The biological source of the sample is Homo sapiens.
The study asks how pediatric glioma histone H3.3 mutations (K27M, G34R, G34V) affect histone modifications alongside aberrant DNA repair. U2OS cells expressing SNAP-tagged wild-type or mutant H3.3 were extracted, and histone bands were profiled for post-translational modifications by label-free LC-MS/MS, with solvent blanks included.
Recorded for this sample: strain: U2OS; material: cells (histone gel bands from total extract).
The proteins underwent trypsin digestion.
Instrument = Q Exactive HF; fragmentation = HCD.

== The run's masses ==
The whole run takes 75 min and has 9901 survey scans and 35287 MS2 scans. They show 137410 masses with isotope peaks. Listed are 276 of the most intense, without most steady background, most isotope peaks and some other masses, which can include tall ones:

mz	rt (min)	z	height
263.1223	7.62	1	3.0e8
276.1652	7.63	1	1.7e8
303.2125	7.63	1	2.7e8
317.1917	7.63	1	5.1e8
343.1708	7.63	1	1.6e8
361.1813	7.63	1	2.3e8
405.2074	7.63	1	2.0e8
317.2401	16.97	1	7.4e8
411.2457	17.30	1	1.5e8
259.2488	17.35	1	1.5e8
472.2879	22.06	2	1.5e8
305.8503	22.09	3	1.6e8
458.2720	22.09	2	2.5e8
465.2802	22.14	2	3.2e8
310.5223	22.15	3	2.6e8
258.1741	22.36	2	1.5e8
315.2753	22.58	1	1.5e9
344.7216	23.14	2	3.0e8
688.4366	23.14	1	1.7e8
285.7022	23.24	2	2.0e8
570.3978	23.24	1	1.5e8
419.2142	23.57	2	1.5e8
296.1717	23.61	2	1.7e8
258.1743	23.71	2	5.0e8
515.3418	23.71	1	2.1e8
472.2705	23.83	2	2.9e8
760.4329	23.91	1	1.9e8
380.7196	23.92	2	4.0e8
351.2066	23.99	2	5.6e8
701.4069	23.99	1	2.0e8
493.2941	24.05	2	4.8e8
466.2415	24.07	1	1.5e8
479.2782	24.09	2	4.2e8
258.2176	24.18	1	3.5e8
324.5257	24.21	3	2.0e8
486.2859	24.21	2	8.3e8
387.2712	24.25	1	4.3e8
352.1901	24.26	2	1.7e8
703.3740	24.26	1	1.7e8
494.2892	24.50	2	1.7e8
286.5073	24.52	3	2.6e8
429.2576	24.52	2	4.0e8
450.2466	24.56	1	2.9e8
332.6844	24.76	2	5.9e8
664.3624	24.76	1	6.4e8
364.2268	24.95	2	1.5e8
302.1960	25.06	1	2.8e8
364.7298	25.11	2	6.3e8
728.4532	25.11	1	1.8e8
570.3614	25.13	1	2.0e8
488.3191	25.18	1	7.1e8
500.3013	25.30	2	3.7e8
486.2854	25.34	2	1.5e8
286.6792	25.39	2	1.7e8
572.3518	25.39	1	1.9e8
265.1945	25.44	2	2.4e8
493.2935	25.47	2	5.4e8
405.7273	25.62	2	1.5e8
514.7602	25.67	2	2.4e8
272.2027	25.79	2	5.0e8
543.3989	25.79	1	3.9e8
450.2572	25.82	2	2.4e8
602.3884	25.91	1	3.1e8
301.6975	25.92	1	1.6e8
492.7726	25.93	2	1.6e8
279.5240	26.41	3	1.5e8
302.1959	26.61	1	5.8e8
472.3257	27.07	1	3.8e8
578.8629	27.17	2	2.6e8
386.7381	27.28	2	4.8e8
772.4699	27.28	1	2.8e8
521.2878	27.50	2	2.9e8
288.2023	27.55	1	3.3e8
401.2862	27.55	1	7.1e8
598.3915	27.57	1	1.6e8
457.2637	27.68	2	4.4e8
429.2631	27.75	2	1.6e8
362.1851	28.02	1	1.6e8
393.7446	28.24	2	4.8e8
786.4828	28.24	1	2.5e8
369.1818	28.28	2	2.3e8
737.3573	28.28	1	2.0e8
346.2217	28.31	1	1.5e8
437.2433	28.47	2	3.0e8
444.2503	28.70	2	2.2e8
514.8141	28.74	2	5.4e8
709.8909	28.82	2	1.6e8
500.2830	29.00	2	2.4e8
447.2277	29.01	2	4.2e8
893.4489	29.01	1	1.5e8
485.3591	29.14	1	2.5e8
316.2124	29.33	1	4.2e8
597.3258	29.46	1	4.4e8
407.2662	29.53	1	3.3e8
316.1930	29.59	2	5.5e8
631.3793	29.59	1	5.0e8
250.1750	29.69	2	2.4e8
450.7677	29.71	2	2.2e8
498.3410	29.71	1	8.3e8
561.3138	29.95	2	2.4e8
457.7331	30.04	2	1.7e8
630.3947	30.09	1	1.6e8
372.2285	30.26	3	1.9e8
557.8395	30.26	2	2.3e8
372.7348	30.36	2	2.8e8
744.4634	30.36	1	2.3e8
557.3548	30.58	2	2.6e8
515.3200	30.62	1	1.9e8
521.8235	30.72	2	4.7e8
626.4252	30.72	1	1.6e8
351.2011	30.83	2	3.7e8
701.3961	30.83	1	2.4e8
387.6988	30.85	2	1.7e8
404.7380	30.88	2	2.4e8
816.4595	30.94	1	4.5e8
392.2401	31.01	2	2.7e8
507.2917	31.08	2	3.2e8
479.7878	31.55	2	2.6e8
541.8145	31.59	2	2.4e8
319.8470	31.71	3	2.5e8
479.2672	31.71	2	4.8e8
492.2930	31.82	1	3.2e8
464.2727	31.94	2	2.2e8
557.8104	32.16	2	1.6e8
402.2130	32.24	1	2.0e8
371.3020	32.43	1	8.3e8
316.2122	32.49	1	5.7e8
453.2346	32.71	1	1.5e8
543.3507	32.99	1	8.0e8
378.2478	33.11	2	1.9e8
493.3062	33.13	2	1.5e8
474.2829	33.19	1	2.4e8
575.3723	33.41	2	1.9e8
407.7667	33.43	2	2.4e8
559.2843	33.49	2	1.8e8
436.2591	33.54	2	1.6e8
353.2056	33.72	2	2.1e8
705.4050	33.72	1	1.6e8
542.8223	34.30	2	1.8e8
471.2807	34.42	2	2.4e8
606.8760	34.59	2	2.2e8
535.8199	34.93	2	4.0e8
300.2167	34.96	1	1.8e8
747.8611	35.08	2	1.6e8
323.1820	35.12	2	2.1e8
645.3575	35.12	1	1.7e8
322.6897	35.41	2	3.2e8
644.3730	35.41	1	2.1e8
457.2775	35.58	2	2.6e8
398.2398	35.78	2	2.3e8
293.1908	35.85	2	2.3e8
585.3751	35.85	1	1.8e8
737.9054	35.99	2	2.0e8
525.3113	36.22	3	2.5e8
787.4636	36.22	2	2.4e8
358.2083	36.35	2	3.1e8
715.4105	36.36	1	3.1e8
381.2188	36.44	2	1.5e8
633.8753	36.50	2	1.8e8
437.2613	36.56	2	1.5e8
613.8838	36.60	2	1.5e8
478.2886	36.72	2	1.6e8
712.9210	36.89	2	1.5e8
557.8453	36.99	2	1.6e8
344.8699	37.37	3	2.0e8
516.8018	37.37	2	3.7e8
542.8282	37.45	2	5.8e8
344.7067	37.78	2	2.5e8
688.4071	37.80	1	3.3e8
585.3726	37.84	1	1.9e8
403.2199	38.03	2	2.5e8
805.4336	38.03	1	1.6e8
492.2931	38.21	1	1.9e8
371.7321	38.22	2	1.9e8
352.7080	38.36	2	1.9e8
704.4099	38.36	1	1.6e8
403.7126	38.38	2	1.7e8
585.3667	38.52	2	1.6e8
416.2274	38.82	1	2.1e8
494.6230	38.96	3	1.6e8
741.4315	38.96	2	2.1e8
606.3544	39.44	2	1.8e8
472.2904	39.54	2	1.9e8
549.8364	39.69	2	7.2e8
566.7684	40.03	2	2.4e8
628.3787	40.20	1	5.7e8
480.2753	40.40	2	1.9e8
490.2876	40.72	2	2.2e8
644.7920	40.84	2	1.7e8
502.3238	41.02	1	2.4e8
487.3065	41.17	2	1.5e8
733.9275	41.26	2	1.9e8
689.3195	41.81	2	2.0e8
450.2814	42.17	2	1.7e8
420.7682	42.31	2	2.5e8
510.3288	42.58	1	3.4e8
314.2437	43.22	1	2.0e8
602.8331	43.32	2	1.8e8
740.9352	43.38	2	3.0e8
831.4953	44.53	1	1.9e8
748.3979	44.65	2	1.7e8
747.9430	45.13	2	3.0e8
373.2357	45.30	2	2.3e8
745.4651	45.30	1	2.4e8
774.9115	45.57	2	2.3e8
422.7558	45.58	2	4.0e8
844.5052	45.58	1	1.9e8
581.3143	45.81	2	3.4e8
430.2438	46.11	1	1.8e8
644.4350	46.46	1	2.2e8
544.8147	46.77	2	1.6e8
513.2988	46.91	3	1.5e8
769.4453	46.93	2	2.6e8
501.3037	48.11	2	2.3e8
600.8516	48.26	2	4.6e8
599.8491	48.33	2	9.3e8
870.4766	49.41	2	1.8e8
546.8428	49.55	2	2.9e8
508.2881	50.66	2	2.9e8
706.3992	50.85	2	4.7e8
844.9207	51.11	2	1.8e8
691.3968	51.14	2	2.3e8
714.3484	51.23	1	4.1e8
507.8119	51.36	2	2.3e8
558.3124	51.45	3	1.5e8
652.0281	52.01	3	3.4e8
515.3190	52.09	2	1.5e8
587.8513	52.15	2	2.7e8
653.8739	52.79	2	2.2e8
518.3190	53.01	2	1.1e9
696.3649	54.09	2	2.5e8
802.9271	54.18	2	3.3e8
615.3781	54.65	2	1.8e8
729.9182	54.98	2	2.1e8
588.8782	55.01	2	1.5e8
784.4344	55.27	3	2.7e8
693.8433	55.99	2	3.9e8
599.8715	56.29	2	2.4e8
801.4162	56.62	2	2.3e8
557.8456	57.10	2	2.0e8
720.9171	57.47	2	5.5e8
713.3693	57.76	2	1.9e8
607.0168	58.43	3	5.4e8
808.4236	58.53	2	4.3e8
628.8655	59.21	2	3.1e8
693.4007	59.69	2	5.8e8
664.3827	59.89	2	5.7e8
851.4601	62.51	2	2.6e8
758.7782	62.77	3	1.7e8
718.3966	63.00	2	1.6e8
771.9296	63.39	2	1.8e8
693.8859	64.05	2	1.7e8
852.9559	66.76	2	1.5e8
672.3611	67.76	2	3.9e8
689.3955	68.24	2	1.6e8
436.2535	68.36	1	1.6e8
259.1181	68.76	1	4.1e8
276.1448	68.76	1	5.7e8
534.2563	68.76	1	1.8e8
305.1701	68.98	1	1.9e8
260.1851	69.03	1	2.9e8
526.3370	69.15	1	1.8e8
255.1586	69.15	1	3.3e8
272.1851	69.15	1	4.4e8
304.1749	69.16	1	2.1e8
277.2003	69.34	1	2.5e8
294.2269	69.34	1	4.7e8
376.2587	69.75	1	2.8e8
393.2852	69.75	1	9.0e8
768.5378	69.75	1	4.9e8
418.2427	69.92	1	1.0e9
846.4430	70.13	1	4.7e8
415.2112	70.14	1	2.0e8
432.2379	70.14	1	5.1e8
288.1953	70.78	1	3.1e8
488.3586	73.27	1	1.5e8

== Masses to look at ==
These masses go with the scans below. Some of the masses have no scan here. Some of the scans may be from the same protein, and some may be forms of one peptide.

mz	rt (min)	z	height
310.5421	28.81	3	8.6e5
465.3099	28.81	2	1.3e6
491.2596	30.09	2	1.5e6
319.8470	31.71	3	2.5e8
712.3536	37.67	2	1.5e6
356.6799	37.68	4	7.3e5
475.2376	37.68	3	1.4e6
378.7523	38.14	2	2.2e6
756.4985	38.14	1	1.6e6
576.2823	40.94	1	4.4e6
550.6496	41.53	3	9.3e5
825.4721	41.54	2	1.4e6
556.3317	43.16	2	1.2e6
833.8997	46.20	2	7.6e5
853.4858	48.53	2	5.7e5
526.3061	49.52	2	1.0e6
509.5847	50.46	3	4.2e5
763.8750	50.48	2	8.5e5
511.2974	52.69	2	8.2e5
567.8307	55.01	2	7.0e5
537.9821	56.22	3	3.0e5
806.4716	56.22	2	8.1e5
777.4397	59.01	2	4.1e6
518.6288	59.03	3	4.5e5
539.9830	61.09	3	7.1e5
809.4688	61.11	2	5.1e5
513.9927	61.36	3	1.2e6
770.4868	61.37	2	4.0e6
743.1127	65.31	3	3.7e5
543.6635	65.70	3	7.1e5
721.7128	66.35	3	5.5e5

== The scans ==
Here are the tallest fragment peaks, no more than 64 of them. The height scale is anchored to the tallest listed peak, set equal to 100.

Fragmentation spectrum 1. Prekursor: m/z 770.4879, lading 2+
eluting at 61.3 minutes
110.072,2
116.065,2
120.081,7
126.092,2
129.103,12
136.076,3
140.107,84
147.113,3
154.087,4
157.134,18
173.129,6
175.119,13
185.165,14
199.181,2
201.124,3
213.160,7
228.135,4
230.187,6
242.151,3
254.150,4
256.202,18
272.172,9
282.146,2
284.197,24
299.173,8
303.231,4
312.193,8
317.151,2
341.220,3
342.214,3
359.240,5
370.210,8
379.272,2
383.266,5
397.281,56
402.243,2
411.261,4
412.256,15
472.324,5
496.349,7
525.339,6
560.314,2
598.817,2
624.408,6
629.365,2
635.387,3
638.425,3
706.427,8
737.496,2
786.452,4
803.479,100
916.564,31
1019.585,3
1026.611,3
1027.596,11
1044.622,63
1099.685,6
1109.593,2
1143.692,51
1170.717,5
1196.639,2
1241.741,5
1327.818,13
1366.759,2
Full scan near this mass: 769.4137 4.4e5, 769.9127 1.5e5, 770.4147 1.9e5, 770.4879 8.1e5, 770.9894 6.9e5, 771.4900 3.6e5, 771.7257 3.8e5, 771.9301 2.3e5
Peak identities:
803.479: y_6
1044.622: y_8
397.281: b_3
1143.692: y_9
916.564: y_7
284.197: internal VK(+56.03)
256.202: internal VK(+56.03)-CO
412.256: internal K(+56.03)VQ
185.165: a_2
175.119: y_1
1327.818: y_10
1027.596: y_8-NH3
706.427: y_5
213.160: b_2
496.349: b_4
525.339: internal K(+56.03)VQL
624.408: b_5
383.266: internal VK(+56.03)V
359.240: y_2
472.324: y_3
786.452: y_6-NH3
228.135: internal VQ
341.220: internal VQL
136.076: immonium Y
242.151: internal QL
635.387: y_4
342.214: y_2-NH3
629.365: internal PAYLK(+56.03)
737.496: b_6
402.243: y_6++
379.272: b_3-H2O
Peptide candidates:
1. IVK(+56.03)VQLPAYLK(+56.03)R (very likely, 90%)
Source protein: CDGSH iron-sulfur domain-containing protein 2 (CISD2, Q8N5K1)

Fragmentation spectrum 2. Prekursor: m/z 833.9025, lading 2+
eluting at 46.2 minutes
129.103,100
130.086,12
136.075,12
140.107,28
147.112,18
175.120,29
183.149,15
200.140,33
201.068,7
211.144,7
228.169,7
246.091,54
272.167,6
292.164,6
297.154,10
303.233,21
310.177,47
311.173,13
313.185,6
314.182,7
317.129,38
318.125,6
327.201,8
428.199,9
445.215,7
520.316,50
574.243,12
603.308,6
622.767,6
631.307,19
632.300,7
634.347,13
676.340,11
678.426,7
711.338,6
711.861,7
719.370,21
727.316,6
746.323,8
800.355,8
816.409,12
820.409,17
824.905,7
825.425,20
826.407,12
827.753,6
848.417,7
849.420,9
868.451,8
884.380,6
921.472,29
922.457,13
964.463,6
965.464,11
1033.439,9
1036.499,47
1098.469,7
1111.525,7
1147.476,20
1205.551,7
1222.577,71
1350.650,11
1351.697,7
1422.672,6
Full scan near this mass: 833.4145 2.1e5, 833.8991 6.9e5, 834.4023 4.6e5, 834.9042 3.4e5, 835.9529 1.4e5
Peak identities:
129.103: y_1-H2O
1222.577: y_10
246.091: b_2
520.316: y_4
310.177: y_2
1036.499: y_9
317.129: b_3
200.140: internal AK
921.472: y_8
1147.476: b_10
631.307: b_5
147.112: y_1
820.409: y_7
183.149: internal PI-CO
634.347: y_5
136.075: immonium Y
130.086: y_1-NH3
574.243: b_10++
1350.650: y_11
1033.439: b_9
428.199: b_4-NH3
746.323: b_6
445.215: b_4
211.144: internal PI
314.182: internal NAK
1205.551: y_10-NH3
824.905: parent-H2O++
622.767: b_11++
603.308: a_5
292.164: y_2-H2O
Peptide candidates:
1. MNAKWDTGENPIYK (near certain, 99%)
Source protein: Integrin beta-1 (ITGB1, P05556)

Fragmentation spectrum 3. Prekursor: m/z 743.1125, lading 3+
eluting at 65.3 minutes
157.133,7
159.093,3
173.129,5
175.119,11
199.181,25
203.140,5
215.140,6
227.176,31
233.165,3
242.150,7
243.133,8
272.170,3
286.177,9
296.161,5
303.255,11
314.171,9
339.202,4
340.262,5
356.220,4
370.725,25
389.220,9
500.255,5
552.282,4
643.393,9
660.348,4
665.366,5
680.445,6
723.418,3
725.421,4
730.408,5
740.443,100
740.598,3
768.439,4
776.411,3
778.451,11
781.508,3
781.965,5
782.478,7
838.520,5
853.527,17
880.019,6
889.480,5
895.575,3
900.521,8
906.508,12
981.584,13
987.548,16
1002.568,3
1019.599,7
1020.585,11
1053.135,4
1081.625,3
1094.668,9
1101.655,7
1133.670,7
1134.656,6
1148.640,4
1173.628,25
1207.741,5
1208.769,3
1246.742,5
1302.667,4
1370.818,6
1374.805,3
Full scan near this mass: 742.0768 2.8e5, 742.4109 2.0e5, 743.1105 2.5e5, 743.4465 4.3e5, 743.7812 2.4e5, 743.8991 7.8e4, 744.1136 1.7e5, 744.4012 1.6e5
Peak identities:
740.443: y_6
227.176: b_2
370.725: y_6++
199.181: a_2
853.527: y_7
981.584: y_8
778.451: internal PYKYLL
175.119: y_1
1020.585: b_8
389.220: internal PYK
643.393: y_5
1094.668: y_9
243.133: internal LE
1133.670: b_9
242.150: internal LQ
880.019: y_14++
215.140: internal LE-CO
1370.818: y_11
1246.742: b_10
340.262: b_3
665.366: internal PYKYL
339.202: internal QLP
552.282: internal PYKY
356.220: internal LLE
723.418: y_6-NH3
1002.568: b_8-H2O
1374.805: b_11
Peptide candidates:
1. ILLEPYKYLLQLPGK(+56.03)QVR (very likely, 90%)
Source protein: Geranylgeranyl pyrophosphate synthase (GGPS1, O95749)

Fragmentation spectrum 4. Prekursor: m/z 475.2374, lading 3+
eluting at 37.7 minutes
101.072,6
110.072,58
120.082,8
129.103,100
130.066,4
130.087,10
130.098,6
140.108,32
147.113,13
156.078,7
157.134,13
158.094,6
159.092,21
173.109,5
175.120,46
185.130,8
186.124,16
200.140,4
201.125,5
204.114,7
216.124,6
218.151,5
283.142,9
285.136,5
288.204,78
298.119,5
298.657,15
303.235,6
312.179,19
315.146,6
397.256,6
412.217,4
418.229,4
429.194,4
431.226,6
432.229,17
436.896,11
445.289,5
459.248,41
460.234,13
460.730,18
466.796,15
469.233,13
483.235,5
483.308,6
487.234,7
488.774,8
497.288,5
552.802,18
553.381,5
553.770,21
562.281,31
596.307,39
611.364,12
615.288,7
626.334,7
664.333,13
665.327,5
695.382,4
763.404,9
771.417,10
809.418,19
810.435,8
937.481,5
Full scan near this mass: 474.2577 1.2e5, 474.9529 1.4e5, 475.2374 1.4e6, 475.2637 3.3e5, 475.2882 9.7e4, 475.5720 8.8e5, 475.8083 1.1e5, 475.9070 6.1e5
Peak identities:
110.072: immonium H
175.120: y_1
459.248: y_3
596.307: y_4
562.281: y_8++
159.092: immonium W
553.770: y_8-NH3++
312.179: y_2
809.418: y_6
460.730: y_7-NH3++
186.124: internal GK
298.657: y_4++
436.896: y_10+++
283.142: b_3-H2O
120.082: immonium F
626.334: y_9++
487.234: b_4
615.288: b_5
315.146: internal WQ
101.072: immonium Q
158.094: y_1-NH3
937.481: y_7
285.136: internal HF
483.235: b_8++
695.382: y_5
Peptide candidates:
1. DGKWQNVHFHR (near certain, 99%)
Source protein: Calcium/calmodulin-dependent protein kinase type II subunit delta (CAMK2D, Q13557)

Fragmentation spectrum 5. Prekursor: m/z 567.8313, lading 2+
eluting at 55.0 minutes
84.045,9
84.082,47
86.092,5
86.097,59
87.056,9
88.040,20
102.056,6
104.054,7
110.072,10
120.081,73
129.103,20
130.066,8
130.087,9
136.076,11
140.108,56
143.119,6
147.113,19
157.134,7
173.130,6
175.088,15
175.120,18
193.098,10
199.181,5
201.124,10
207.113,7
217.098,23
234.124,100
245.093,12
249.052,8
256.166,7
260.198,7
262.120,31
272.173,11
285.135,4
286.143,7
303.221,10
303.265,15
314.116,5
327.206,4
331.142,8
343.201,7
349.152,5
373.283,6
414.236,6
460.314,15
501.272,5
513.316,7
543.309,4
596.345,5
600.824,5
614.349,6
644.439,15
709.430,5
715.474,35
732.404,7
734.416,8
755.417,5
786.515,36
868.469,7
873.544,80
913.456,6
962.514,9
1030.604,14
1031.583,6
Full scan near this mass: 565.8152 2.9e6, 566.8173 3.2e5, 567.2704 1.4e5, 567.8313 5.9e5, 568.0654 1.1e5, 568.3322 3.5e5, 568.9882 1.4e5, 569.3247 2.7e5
Peak identities:
234.124: a_2
873.544: y_8
120.081: immonium F
86.097: immonium L/I
84.082: immonium K-NH3
786.515: y_7
715.474: y_6
262.120: b_2
129.103: y_1-H2O
147.113: y_1
460.314: y_4
644.439: y_5
245.093: b_2-NH3
201.124: internal SL
87.056: a_1
130.087: y_1-NH3
331.142: b_3-H2O
343.201: internal AK(+56.03)S
256.166: internal AK(+56.03)
260.198: y_2
373.283: y_3
173.130: internal SL-CO
414.236: internal SAAK(+56.03)
349.152: b_3
327.206: internal AAK(+56.03)
Peptide candidates:
1. NFSAAK(+56.03)SLLK (very likely, 90%)
Source protein: Calcium/calmodulin-dependent protein kinase type II subunit delta (CAMK2D, Q13557)

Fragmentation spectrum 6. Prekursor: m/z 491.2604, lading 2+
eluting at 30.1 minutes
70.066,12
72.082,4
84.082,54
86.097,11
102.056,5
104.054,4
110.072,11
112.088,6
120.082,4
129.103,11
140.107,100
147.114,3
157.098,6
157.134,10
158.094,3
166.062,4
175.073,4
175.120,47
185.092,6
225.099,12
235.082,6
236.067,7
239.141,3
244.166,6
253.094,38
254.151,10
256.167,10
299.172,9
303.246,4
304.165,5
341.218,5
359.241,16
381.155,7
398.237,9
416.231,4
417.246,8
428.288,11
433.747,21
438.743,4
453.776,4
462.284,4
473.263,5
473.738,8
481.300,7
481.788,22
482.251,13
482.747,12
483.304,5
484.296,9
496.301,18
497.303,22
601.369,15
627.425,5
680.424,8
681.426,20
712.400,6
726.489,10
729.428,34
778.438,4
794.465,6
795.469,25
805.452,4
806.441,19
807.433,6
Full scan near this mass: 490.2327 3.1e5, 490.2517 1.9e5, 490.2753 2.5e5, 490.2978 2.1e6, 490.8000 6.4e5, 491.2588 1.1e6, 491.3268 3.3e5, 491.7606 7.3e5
Peak identities:
175.120: y_1
253.094: b_2
729.428: y_5
433.747: y_6++
601.369: y_4
482.251: parent-H2O++
482.747: parent-NH3++
225.099: a_2
110.072: immonium H
86.097: immonium L/I
417.246: y_3
381.155: b_3
712.400: y_5-NH3
112.088: immonium R-NH3
235.082: b_2-H2O
102.056: immonium E
304.165: y_2
158.094: y_1-NH3
Peptide candidates:
1. DHQK(+56.03)LER (very likely, 90%)
Source protein: Calcium/calmodulin-dependent protein kinase type II subunit delta (CAMK2D, Q13557) (or a close relative)

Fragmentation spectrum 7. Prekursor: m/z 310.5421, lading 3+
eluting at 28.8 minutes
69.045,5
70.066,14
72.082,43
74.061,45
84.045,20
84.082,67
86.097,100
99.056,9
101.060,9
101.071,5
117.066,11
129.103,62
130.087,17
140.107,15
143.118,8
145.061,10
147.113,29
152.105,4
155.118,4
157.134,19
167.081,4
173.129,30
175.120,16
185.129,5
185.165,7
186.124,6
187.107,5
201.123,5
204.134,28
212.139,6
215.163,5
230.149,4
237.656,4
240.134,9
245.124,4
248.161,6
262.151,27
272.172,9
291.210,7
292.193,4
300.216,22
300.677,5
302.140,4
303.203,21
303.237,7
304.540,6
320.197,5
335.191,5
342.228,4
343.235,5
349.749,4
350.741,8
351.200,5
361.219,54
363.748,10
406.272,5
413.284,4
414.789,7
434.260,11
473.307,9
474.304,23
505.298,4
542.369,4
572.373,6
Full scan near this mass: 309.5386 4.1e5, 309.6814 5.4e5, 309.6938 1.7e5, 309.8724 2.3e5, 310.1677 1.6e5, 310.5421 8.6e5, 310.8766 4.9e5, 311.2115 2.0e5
Peak identities:
86.097: immonium L/I
84.082: immonium K-NH3
129.103: y_1-H2O
74.061: y_1++
72.082: immonium V
147.113: y_1
204.134: y_2
303.203: y_3
130.087: y_1-NH3
363.748: b_7++
473.307: y_5
350.741: y_7++
414.789: y_8++
304.540: parent-H2O+++
572.373: y_6
186.124: y_2-H2O
212.139: b_2-H2O
187.107: y_2-NH3
406.272: y_8-NH3++
342.228: y_7-NH3++
152.105: y_3++
413.284: internal KKVG
230.149: b_2
Peptide candidates:
1. TKKVGIVGK (near certain, 99%)
Source protein: Large ribosomal subunit protein eL43 (RPL37A, P61513)

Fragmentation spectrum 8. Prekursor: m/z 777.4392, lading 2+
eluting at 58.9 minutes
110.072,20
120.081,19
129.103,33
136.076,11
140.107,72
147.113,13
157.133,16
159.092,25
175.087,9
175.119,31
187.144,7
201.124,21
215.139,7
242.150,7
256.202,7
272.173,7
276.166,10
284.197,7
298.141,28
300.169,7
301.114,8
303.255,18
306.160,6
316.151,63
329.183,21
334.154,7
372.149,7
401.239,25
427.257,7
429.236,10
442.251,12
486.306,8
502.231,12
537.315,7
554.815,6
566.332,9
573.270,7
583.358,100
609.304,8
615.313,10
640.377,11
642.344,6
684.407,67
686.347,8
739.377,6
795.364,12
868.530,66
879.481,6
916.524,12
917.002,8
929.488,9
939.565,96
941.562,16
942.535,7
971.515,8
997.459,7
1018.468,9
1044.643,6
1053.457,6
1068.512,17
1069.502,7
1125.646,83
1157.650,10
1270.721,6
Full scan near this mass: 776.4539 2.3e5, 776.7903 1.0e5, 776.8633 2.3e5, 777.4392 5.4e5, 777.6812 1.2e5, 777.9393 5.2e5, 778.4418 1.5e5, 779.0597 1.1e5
Peak identities:
583.358: y_5
939.565: y_8
1125.646: y_9
684.407: y_6
868.530: y_7
316.151: b_3
175.119: y_1
298.141: b_3-H2O
401.239: a_4
159.092: immonium W
201.124: b_2
502.231: internal SDIW
615.313: b_5
276.166: y_2
429.236: b_4
566.332: y_5-NH3
486.306: y_4
686.347: b_6
971.515: b_8
187.144: internal IT-CO
215.139: internal IT
300.169: internal IW
554.815: y_9-NH3++
Peptide candidates:
1. LSDIWAK(+56.03)TPPITR (very likely, 90%)
Source protein: 7-dehydrocholesterol reductase (DHCR7, Q9UBM7)

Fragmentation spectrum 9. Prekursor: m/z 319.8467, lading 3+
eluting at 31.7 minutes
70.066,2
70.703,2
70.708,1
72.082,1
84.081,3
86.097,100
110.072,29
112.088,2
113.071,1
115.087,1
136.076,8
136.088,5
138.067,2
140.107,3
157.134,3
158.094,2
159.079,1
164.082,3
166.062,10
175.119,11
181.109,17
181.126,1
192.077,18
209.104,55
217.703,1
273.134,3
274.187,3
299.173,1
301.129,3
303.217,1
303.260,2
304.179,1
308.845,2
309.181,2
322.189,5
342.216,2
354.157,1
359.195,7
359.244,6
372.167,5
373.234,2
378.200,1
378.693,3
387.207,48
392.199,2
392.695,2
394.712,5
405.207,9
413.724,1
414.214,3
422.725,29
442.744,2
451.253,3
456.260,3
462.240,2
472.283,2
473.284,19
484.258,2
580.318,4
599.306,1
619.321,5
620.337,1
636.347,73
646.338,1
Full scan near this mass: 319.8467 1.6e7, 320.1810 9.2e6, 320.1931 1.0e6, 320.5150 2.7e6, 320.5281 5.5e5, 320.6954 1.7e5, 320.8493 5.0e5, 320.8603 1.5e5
Peak identities: none
Peptide candidates: unknown

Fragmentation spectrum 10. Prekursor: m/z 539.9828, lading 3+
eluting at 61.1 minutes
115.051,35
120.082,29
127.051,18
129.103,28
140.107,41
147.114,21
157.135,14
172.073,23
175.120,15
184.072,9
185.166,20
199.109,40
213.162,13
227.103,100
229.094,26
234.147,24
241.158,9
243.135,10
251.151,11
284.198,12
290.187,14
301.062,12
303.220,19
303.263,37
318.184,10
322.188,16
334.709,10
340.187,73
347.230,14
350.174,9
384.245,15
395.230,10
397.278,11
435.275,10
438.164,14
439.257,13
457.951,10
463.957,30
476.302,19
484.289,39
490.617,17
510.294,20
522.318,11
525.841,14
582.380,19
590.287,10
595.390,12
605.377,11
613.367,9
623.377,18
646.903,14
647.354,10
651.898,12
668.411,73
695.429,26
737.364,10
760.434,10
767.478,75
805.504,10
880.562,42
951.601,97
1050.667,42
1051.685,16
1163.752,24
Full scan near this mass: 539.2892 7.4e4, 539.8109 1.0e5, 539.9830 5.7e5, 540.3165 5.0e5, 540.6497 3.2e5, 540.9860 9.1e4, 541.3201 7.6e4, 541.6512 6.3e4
Peak identities:
227.103: internal PE
951.601: y_8
767.478: y_6
340.187: internal PEL
668.411: y_5
880.562: y_7
1050.667: y_9
199.109: internal PE-CO
484.289: y_4
115.051: b_2
463.957: y_12+++
129.103: y_1-H2O
695.429: y_12++
229.094: b_3
234.147: y_2
1163.752: y_10
172.073: internal GN
147.114: y_1
510.294: internal PELVA
185.166: internal LV-CO
582.380: y_10++
476.302: y_8++
623.377: internal PELVAL
322.188: internal K(+56.03)H
384.245: y_6++
347.230: y_3
438.164: b_5-NH3
646.903: y_11++
525.841: y_9++
213.162: internal LV
439.257: internal PELV
284.198: internal VK(+56.03)
251.151: internal HL
435.275: internal K(+56.03)HL
334.709: y_5++
243.135: internal EL
Peptide candidates:
1. GGNPELVALVK(+56.03)HLSK (very likely, 90%)
Source protein: Geranylgeranyl pyrophosphate synthase (GGPS1, O95749)

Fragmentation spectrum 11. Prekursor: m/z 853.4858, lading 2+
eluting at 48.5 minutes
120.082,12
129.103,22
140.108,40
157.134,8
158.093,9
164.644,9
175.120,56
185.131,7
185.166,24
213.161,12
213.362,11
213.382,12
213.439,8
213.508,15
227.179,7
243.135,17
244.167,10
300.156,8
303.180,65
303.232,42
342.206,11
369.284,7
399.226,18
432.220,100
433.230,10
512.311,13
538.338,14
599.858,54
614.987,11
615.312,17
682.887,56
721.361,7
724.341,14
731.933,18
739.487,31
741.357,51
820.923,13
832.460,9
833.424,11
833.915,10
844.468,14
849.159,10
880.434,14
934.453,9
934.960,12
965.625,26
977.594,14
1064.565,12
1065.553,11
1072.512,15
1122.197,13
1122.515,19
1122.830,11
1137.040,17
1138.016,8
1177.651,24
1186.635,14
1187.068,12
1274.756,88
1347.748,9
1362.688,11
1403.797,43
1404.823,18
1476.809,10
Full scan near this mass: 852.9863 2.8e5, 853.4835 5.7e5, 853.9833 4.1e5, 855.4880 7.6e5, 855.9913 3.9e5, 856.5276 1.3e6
Peak identities:
432.220: y_3
1274.756: b_11
303.180: y_2
682.887: y_11++
175.120: y_1
741.357: y_6
1403.797: b_12
965.625: b_8
185.166: a_2
1177.651: y_9-NH3
399.226: b_4
880.434: y_7-NH3
512.311: b_5
1064.565: y_8-NH3
213.161: b_2
342.206: b_3
158.093: y_1-NH3
1347.748: y_11-NH3
300.156: internal EGI
Peptide candidates:
1. IVEGILK(+56.03)RPPDEQR (very likely, 90%)
Source protein: Elongin-B (ELOB, Q15370)

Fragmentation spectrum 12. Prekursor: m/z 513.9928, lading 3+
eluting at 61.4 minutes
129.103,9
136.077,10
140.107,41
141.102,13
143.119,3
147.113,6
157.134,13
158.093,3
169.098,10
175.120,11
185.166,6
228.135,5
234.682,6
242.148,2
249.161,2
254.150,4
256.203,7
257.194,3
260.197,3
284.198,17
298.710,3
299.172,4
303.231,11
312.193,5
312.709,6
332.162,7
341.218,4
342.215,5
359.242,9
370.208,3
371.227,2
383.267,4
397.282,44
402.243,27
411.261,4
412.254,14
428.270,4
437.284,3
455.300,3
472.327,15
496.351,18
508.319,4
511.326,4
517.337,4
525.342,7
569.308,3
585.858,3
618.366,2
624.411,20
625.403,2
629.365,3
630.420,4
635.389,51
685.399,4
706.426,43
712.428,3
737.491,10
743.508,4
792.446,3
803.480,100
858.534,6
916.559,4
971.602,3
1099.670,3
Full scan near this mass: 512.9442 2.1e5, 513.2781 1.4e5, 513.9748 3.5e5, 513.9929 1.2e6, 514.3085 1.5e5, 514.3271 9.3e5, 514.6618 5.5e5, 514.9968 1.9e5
The same neutral mass as scan 1, in a different charge state and at about the same time. Recurring here: scan 1's y_1, y_2, y_3, y_4, y_5, y_6, y_6++ and y_7.
Peak identities:
803.480: y_6
635.389: y_4
397.282: b_3
706.426: y_5
402.243: y_6++
624.411: b_5
496.351: b_4
284.198: internal VK(+56.03)
472.327: y_3
412.254: internal K(+56.03)VQ
141.102: internal PA-CO
175.120: y_1
169.098: internal PA
737.491: b_6
136.077: immonium Y
359.242: y_2
256.203: internal VK(+56.03)-CO
332.162: internal PAY
525.342: internal K(+56.03)VQL
312.709: b_5++
185.166: a_2
342.215: y_2-NH3
228.135: internal VQ
341.218: internal VQL
508.319: parent-NH3+++
511.326: internal VK(+56.03)VQ
383.267: internal VK(+56.03)V
916.559: y_7
629.365: internal PAYLK(+56.03)
455.300: y_3-NH3
158.093: y_1-NH3
618.366: y_4-NH3
Peptide candidates:
1. IVK(+56.03)VQLPAYLK(+56.03)R (very likely, 90%)
Source protein: CDGSH iron-sulfur domain-containing protein 2 (CISD2, Q8N5K1)

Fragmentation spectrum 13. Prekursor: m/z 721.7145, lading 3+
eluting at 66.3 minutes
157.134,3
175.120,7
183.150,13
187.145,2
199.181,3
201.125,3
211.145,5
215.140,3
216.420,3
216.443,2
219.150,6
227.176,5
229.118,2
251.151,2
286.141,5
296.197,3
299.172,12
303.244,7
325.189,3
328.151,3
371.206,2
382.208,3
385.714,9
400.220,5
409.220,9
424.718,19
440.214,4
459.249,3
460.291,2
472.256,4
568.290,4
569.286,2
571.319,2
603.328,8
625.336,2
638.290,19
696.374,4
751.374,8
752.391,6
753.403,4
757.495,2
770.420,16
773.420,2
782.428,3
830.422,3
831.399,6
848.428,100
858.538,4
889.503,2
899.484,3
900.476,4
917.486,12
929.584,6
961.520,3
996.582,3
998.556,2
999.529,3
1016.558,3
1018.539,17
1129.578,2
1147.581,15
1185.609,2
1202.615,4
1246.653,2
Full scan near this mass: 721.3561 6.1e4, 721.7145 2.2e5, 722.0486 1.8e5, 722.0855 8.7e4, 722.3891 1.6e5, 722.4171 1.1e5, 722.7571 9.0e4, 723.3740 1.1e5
Peak identities:
848.428: y_7
424.718: y_7++
638.290: y_5
1018.539: y_9
770.420: b_5
1147.581: y_10
183.150: internal LP-CO
917.486: b_6
299.172: b_2
409.220: y_3
385.714: b_5++
751.374: y_6
175.120: y_1
831.399: y_7-NH3
211.145: internal LP
286.141: internal VEG
400.220: b_3
568.290: b_4-H2O
440.214: internal PIND
1202.615: b_9
472.256: y_8-H2O++
830.422: y_7-H2O
459.249: b_6++
201.125: internal VE-CO
325.189: internal PIN
961.520: y_8
1016.558: b_7
999.529: b_7-NH3
382.208: b_3-H2O
899.484: b_6-H2O
998.556: b_7-H2O
1246.653: y_11
229.118: internal VE
371.206: internal WK(+56.03)
Peptide candidates:
1. NK(+56.03)TWK(+56.03)FVEGLPINDFSR (very likely, 90%)
Source protein: Malate dehydrogenase, cytoplasmic (MDH1, P40925)

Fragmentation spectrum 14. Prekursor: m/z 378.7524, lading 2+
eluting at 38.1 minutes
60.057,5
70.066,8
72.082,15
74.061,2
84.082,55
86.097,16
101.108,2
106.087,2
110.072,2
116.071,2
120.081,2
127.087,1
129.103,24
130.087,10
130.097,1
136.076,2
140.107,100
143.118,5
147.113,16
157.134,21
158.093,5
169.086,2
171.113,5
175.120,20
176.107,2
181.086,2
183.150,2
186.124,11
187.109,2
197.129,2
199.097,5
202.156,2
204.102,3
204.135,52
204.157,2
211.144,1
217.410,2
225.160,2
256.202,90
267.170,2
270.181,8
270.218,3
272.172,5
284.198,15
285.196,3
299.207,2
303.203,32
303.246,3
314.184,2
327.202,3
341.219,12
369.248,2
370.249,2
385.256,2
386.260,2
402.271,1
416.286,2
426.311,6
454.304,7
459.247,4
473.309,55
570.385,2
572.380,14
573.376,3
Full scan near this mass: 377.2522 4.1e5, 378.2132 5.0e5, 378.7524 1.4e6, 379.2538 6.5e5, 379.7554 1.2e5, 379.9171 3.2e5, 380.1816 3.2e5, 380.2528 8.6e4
Against scan 7, the neutral mass is about 173.11 Da lighter. Shared peaks include that scan's y_1, y_2, y_3, y_5 and y_6.
Peak identities:
256.202: a_2
84.082: immonium K-NH3
473.309: y_5
204.135: y_2
303.203: y_3
129.103: y_1-H2O
157.134: a_1
86.097: immonium L/I
147.113: y_1
284.198: b_2
72.082: immonium V
572.380: y_6
341.219: b_3
186.124: y_2-H2O
130.087: y_1-NH3
270.181: internal VGI
454.304: b_4
426.311: a_4
171.113: internal GI
143.118: internal GI-CO
327.202: internal GIVG
267.170: b_2-NH3
369.248: internal VGIV
187.109: y_2-NH3
416.286: y_4
101.108: immonium K
Peptide candidates:
1. K(+56.03)VGIVGK (very likely, 90%)
Source protein: Large ribosomal subunit protein eL43 (RPL37A, P61513)

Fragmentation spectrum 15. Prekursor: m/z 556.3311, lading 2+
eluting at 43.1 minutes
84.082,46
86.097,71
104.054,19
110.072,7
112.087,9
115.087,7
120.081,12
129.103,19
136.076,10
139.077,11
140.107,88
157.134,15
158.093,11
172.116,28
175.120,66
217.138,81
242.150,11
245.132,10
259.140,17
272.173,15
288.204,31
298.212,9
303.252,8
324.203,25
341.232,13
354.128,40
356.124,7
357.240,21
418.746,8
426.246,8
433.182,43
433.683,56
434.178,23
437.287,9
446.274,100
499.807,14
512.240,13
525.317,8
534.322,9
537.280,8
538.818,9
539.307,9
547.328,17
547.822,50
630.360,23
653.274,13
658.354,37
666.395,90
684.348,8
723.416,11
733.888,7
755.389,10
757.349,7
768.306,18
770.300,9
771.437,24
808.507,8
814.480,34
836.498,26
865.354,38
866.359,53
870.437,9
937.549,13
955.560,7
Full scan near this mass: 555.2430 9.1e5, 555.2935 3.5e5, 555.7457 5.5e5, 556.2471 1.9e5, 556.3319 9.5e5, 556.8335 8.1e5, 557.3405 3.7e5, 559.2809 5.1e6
Peak identities:
446.274: y_4
666.395: b_5
86.097: immonium L/I
175.120: y_1
547.822: parent-NH3++
658.354: y_6
836.498: b_7
324.203: b_2-NH3
771.437: y_7
259.140: y_2-NH3
547.328: parent-H2O++
157.134: a_1
937.549: b_8
341.232: b_2
158.093: y_1-NH3
723.416: b_6
112.087: immonium R-NH3
437.287: b_3-NH3
808.507: a_7
Peptide candidates:
1. K(+56.03)RLPDGLTR (very likely, 85%)
Source protein: DNA replication licensing factor MCM5 (MCM5, P33992)

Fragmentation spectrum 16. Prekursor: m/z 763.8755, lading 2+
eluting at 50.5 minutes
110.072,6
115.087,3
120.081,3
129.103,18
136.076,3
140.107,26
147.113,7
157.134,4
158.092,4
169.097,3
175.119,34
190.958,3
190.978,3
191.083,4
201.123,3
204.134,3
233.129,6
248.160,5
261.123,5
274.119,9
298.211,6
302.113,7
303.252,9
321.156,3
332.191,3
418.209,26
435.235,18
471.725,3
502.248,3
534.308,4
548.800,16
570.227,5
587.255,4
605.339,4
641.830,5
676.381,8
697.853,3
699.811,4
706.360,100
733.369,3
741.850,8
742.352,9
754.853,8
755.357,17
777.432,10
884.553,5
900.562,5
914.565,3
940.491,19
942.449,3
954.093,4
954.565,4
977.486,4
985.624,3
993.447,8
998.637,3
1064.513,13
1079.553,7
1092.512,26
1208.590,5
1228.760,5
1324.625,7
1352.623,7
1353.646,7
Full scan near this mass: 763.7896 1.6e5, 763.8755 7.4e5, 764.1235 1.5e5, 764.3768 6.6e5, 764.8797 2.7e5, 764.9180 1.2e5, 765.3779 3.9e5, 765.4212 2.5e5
Peak identities:
706.360: y_11++
175.119: y_1
418.209: y_3-NH3
1092.512: b_9
940.491: y_8
435.235: y_3
755.357: parent-NH3++
548.800: y_9++
1064.513: a_9
777.432: y_7
274.119: a_2
993.447: b_8
676.381: y_6
302.113: b_2
1079.553: y_9-NH3
1352.623: b_11
233.129: internal PY-CO
1208.590: y_10-NH3
570.227: b_4-NH3
261.123: internal PY
605.339: y_5
587.255: b_4
534.308: y_4
158.092: y_1-NH3
136.076: immonium Y
697.853: y_11-NH3++
321.156: y_2-NH3
Peptide candidates:
1. DWERYTAAVPYR (near certain, 99%)
Source protein: 7-dehydrocholesterol reductase (DHCR7, Q9UBM7)

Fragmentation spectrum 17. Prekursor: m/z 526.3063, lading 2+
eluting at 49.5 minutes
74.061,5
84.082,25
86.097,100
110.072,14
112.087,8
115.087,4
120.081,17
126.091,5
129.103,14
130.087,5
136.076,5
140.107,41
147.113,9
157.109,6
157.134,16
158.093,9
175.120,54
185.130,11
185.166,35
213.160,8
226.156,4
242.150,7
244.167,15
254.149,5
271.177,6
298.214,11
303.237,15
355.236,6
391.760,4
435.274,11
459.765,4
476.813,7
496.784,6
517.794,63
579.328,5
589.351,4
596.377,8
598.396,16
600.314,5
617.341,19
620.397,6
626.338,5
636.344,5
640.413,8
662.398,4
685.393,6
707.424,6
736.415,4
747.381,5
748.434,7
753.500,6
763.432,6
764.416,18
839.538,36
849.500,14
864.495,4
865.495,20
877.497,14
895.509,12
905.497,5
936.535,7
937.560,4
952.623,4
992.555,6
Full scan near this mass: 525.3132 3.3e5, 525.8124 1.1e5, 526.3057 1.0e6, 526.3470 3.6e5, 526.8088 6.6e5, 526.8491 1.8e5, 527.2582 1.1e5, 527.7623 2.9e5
Peak identities:
86.097: immonium L/I
517.794: parent-NH3++
175.120: y_1
617.341: b_4
764.416: b_5
120.081: immonium F
849.500: a_6
877.497: b_6
895.509: y_6
435.274: y_3
158.093: y_1-NH3
112.087: immonium R-NH3
748.434: y_5
271.177: y_2-NH3
157.109: y_1-H2O
600.314: b_4-NH3
747.381: b_5-NH3
589.351: a_4
736.415: a_5
Peptide candidates:
1. RFK(+56.03)EFLR (very likely, 90%)
Source protein: DNA replication licensing factor MCM5 (MCM5, P33992)

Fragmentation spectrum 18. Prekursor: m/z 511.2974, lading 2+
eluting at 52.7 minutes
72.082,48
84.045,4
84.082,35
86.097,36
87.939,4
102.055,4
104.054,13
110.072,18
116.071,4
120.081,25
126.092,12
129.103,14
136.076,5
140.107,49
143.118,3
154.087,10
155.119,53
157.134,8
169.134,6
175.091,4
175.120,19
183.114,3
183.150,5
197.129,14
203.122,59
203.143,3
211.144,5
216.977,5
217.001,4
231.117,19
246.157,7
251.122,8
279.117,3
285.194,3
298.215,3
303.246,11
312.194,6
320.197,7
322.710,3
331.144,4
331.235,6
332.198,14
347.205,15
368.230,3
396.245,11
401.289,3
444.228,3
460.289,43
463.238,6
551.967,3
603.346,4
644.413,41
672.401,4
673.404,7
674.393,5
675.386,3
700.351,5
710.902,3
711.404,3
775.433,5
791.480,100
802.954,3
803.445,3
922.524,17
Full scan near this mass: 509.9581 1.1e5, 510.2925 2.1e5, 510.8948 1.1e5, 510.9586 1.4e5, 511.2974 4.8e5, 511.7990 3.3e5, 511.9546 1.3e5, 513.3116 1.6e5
Peak identities:
791.480: y_6
203.122: a_2
72.082: immonium V
460.289: y_4
644.413: y_5
86.097: immonium L/I
120.081: immonium F
231.117: b_2
175.120: y_1
922.524: y_7
347.205: y_3
332.198: internal FK(+56.03)
104.054: immonium M
396.245: y_6++
251.122: internal MF-CO
246.157: y_2
463.238: internal MFK(+56.03)
322.710: y_5++
675.386: b_5
279.117: internal MF
298.215: internal K(+56.03)I
Peptide candidates:
1. VMFK(+56.03)ITAR (very likely, 90%)
Source protein: Sodium/potassium-transporting ATPase subunit beta-3 (ATP1B3, P54709)

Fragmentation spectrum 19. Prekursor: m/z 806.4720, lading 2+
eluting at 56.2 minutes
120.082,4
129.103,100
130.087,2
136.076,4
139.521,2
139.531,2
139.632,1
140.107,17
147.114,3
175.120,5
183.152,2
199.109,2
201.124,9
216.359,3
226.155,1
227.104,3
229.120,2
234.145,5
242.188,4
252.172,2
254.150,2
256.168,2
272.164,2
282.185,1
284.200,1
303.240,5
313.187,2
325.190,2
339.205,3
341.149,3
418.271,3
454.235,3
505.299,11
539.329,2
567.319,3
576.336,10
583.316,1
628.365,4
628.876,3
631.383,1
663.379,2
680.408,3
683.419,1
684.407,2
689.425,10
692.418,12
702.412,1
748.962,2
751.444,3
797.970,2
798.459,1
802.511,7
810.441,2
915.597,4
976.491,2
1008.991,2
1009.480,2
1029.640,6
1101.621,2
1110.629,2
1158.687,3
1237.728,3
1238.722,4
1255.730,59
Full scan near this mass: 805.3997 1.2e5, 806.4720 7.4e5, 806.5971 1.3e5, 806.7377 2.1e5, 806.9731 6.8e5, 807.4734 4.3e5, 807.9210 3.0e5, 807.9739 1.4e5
Peak identities:
129.103: y_1-H2O
1255.730: y_11
692.418: y_12++
505.299: y_4
689.425: y_6
576.336: y_5
201.124: a_2
802.511: y_7
1029.640: y_9
234.145: y_2
628.365: y_11++
1238.722: y_11-NH3
242.188: internal LK
915.597: y_8
454.235: internal PENL
1158.687: y_10
1237.728: y_11-H2O
567.319: internal PENLL
341.149: internal PEN
147.114: y_1
339.205: b_3-H2O
680.408: internal PENLLL
227.104: internal PE
418.271: y_3
199.109: internal PE-CO
797.970: parent-NH3++
272.164: internal SK(+56.03)
748.962: y_13++
810.441: b_7
229.120: b_2
254.150: internal SK(+56.03)-H2O
130.087: y_1-NH3
583.316: b_5
683.419: y_12-H2O++
226.155: internal KP
Peptide candidates:
1. DLKPENLLLASK(+56.03)SK (very likely, 85%)
Source protein: Calcium/calmodulin-dependent protein kinase type II subunit delta (CAMK2D, Q13557)

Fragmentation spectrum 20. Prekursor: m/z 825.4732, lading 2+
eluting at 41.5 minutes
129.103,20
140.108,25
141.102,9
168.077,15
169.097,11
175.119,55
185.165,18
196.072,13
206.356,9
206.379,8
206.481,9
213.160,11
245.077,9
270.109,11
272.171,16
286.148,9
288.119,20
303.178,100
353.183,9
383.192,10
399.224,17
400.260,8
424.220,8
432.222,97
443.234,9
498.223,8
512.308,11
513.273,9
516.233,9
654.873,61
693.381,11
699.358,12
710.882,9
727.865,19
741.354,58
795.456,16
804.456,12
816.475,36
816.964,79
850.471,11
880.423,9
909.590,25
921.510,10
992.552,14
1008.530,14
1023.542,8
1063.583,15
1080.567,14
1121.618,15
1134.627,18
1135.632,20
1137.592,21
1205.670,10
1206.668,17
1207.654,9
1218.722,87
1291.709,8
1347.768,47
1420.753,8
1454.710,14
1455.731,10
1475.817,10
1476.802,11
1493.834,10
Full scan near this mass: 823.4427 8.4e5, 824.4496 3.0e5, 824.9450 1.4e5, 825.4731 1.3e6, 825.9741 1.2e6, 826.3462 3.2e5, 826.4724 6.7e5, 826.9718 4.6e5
Relative to scan 11, the neutral mass is about 56.03 Da lighter. Shared peaks include that scan's b_2, b_4, b_5, y_1, y_2, y_3 and y_6. Moved by the same mass, divided by the ion's charge: scan 11's b_8 to 909.590, b_11 to 1218.722, b_12 to 1347.768, y_11++ to 654.873.
Peak identities:
303.178: y_2
432.222: y_3
1218.722: b_11
816.964: parent-NH3++
654.873: y_11++
741.354: y_6
175.119: y_1
1347.768: b_12
909.590: b_8
185.165: a_2
399.224: b_4
1121.618: y_9-NH3
1008.530: y_8-NH3
213.160: b_2
512.308: b_5
1475.817: b_13
245.077: internal DE
710.882: y_12-NH3++
286.148: y_2-NH3
880.423: y_7-NH3
1420.753: y_12-NH3
1291.709: y_11-NH3
Peptide candidates:
1. IVEGILKRPPDEQR (near certain, 99%)
Source protein: Elongin-B (ELOB, Q15370)

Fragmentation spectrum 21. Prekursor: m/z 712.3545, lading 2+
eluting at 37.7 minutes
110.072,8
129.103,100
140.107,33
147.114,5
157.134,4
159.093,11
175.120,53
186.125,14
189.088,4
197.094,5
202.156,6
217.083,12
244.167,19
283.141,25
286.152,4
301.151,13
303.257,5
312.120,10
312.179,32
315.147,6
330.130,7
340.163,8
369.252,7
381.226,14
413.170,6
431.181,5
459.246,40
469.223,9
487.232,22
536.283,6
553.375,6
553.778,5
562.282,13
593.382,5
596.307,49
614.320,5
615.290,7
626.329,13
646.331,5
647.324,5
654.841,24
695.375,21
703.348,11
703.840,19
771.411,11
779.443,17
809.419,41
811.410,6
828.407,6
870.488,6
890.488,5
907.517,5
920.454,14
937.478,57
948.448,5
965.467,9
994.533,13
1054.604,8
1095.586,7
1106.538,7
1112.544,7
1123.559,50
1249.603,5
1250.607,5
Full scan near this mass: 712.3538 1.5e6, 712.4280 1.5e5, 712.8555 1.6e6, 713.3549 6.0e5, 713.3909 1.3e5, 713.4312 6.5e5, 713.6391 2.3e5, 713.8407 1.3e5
The same neutral mass as scan 4, in a different charge state and at about the same time. Recurring here: scan 4's y_2, y_3, y_4, y_5, y_6, y_7, y_8++ and y_9++.
Peak identities:
937.478: y_7
175.120: y_1
1123.559: y_8
596.307: y_4
809.419: y_6
459.246: y_3
312.179: y_2
283.141: b_3-H2O
654.841: y_10++
487.232: b_4
695.375: y_5
703.840: parent-NH3++
186.125: internal GK
920.454: y_7-NH3
562.282: y_8++
301.151: b_3
626.329: y_9++
703.348: parent-H2O++
159.093: immonium W
469.223: b_4-H2O
965.467: b_8
110.072: immonium H
1106.538: y_8-NH3
615.290: b_5
315.147: internal WQ
828.407: b_7
646.331: y_10-NH3++
Peptide candidates:
1. DGKWQNVHFHR (near certain, 99%)
Source protein: Calcium/calmodulin-dependent protein kinase type II subunit delta (CAMK2D, Q13557)

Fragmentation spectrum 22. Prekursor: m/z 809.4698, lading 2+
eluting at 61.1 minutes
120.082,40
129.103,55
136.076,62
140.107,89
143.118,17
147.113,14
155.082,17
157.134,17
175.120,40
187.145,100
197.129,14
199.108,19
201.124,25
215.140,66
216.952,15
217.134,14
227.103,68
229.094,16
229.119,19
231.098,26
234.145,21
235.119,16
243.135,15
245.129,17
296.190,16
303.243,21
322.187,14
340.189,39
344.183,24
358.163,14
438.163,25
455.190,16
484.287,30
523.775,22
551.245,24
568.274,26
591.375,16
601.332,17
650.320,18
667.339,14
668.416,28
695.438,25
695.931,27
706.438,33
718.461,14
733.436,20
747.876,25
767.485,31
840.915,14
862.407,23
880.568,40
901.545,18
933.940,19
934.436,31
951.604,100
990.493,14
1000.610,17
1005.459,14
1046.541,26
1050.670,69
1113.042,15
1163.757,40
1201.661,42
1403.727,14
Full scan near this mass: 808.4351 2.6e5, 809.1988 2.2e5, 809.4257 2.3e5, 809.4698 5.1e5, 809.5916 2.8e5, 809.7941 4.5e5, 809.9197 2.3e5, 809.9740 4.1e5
Same neutral mass as scan 10, in a different charge state and at about the same time. The peaks in common include scan 10's y_4, y_5, y_6, y_7, y_8, y_9, y_10 and y_12++.
Peak identities:
951.604: y_8
1050.670: y_9
129.103: y_1-H2O
1163.757: y_10
880.568: y_7
340.189: internal PEL
767.485: y_6
484.287: y_4
668.416: y_5
568.274: b_6
695.438: y_12++
438.163: b_5-NH3
551.245: b_6-NH3
234.145: y_2
650.320: b_7-NH3
455.190: b_5
229.094: b_3
147.113: y_1
667.339: b_7
Peptide candidates:
1. GGNPELVALVK(+56.03)HLSK (very likely, 90%)
Source protein: Geranylgeranyl pyrophosphate synthase (GGPS1, O95749)

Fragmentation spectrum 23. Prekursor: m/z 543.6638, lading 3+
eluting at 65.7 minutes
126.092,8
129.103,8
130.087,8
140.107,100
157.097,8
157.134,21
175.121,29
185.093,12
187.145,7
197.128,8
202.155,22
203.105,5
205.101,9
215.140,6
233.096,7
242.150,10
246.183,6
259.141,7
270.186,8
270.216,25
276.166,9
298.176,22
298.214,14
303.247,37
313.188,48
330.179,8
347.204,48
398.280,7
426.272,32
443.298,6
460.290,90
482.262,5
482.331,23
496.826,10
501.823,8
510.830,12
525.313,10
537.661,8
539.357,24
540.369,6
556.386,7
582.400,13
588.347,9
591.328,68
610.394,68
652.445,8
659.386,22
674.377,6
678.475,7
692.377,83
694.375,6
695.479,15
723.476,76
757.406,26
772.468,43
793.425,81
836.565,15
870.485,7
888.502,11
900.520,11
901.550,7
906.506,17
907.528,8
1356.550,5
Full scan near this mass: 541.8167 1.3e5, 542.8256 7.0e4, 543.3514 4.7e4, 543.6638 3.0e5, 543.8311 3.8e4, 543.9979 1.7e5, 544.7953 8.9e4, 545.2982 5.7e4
Peak identities:
460.290: y_4
692.377: y_6
793.425: y_7
723.476: b_6
591.328: y_5
610.394: b_5
313.188: internal K(+56.03)GA
347.204: y_3
426.272: internal LK(+56.03)GA
175.121: y_1
270.216: a_2
539.357: b_4
482.331: b_3
157.134: a_1
906.506: y_8
695.479: a_6
836.565: b_7
298.214: b_2
582.400: a_5
510.830: b_9-H2O++
185.093: internal TT-H2O
888.502: y_8-H2O
242.150: internal K(+56.03)G
276.166: y_2
205.101: internal TM-CO
197.128: internal LT-H2O
330.179: y_3-NH3
270.186: b_4++
537.661: parent-H2O+++
233.096: internal TM
259.141: y_2-NH3
187.145: internal LT-CO
674.377: y_6-H2O
215.140: internal LT
203.105: internal TT
Peptide candidates:
1. K(+56.03)LK(+56.03)GAILTTMLATR (likely, 75%)
2. (+56.03)-KLK(+56.03)GAILTTMLATR (long shot, 15%)
The site of the modification is ambiguous.
Source protein: Calcium/calmodulin-dependent protein kinase type II subunit delta (CAMK2D, Q13557) (or a close relative)

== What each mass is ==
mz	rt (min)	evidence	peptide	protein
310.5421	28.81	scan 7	TKKVGIVGK	RPL37A
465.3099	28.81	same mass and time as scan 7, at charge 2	TKKVGIVGK	RPL37A
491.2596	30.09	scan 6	DHQK(+56.03)LER	CAMK2D (or a close relative)
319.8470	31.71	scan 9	no label	-
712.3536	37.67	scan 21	DGKWQNVHFHR	CAMK2D
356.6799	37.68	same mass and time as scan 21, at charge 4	DGKWQNVHFHR	CAMK2D
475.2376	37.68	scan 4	DGKWQNVHFHR	CAMK2D
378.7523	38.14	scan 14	K(+56.03)VGIVGK	RPL37A
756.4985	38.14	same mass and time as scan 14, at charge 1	K(+56.03)VGIVGK	RPL37A
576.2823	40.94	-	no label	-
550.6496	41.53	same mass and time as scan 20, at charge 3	IVEGILKRPPDEQR	ELOB
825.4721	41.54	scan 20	IVEGILKRPPDEQR	ELOB
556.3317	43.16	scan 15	K(+56.03)RLPDGLTR	MCM5
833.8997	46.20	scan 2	MNAKWDTGENPIYK	ITGB1
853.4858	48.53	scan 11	IVEGILK(+56.03)RPPDEQR	ELOB
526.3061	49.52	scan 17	RFK(+56.03)EFLR	MCM5
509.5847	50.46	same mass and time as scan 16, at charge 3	DWERYTAAVPYR	DHCR7
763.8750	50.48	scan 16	DWERYTAAVPYR	DHCR7
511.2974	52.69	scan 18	VMFK(+56.03)ITAR	ATP1B3
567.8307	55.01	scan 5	NFSAAK(+56.03)SLLK	CAMK2D
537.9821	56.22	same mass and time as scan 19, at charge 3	DLKPENLLLASK(+56.03)SK	CAMK2D
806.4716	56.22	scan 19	DLKPENLLLASK(+56.03)SK	CAMK2D
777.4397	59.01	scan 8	LSDIWAK(+56.03)TPPITR	DHCR7
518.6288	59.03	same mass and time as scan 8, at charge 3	LSDIWAK(+56.03)TPPITR	DHCR7
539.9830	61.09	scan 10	GGNPELVALVK(+56.03)HLSK	GGPS1
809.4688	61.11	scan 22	GGNPELVALVK(+56.03)HLSK	GGPS1
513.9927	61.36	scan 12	IVK(+56.03)VQLPAYLK(+56.03)R	CISD2
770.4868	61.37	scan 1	IVK(+56.03)VQLPAYLK(+56.03)R	CISD2
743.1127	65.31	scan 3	ILLEPYKYLLQLPGK(+56.03)QVR	GGPS1
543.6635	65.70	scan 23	K(+56.03)LK(+56.03)GAILTTMLATR (site uncertain)	CAMK2D (or a close relative)
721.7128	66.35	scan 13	NK(+56.03)TWK(+56.03)FVEGLPINDFSR	MDH1

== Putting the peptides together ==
- Scans 3, 10 and 22: 2 peptides of Geranylgeranyl pyrophosphate synthase (GGPS1, O95749). These scans cover residues 11-28 and 279-293 of its 300 residues.
- Scans 4, 5, 6, 19, 21 and 23: 5 peptides of Calcium/calmodulin-dependent protein kinase type II subunit delta (CAMK2D, Q13557). These scans cover residues 54-60, 136-149, 299-322 and 459-469 of its 499 residues. 2 of the peptides could also come from a close relative.
- Scans 7 and 14: 2 peptides of Large ribosomal subunit protein eL43 (RPL37A, P61513). These scans cover residues 5-13 of its 92 residues.
- Scans 8 and 16: 2 peptides of 7-dehydrocholesterol reductase (DHCR7, Q9UBM7). These scans cover residues 82-94 and 458-469 of its 475 residues.
- Scans 15 and 17: 2 peptides of DNA replication licensing factor MCM5 (MCM5, P33992). These scans cover residues 34-40 and 363-371 of its 734 residues.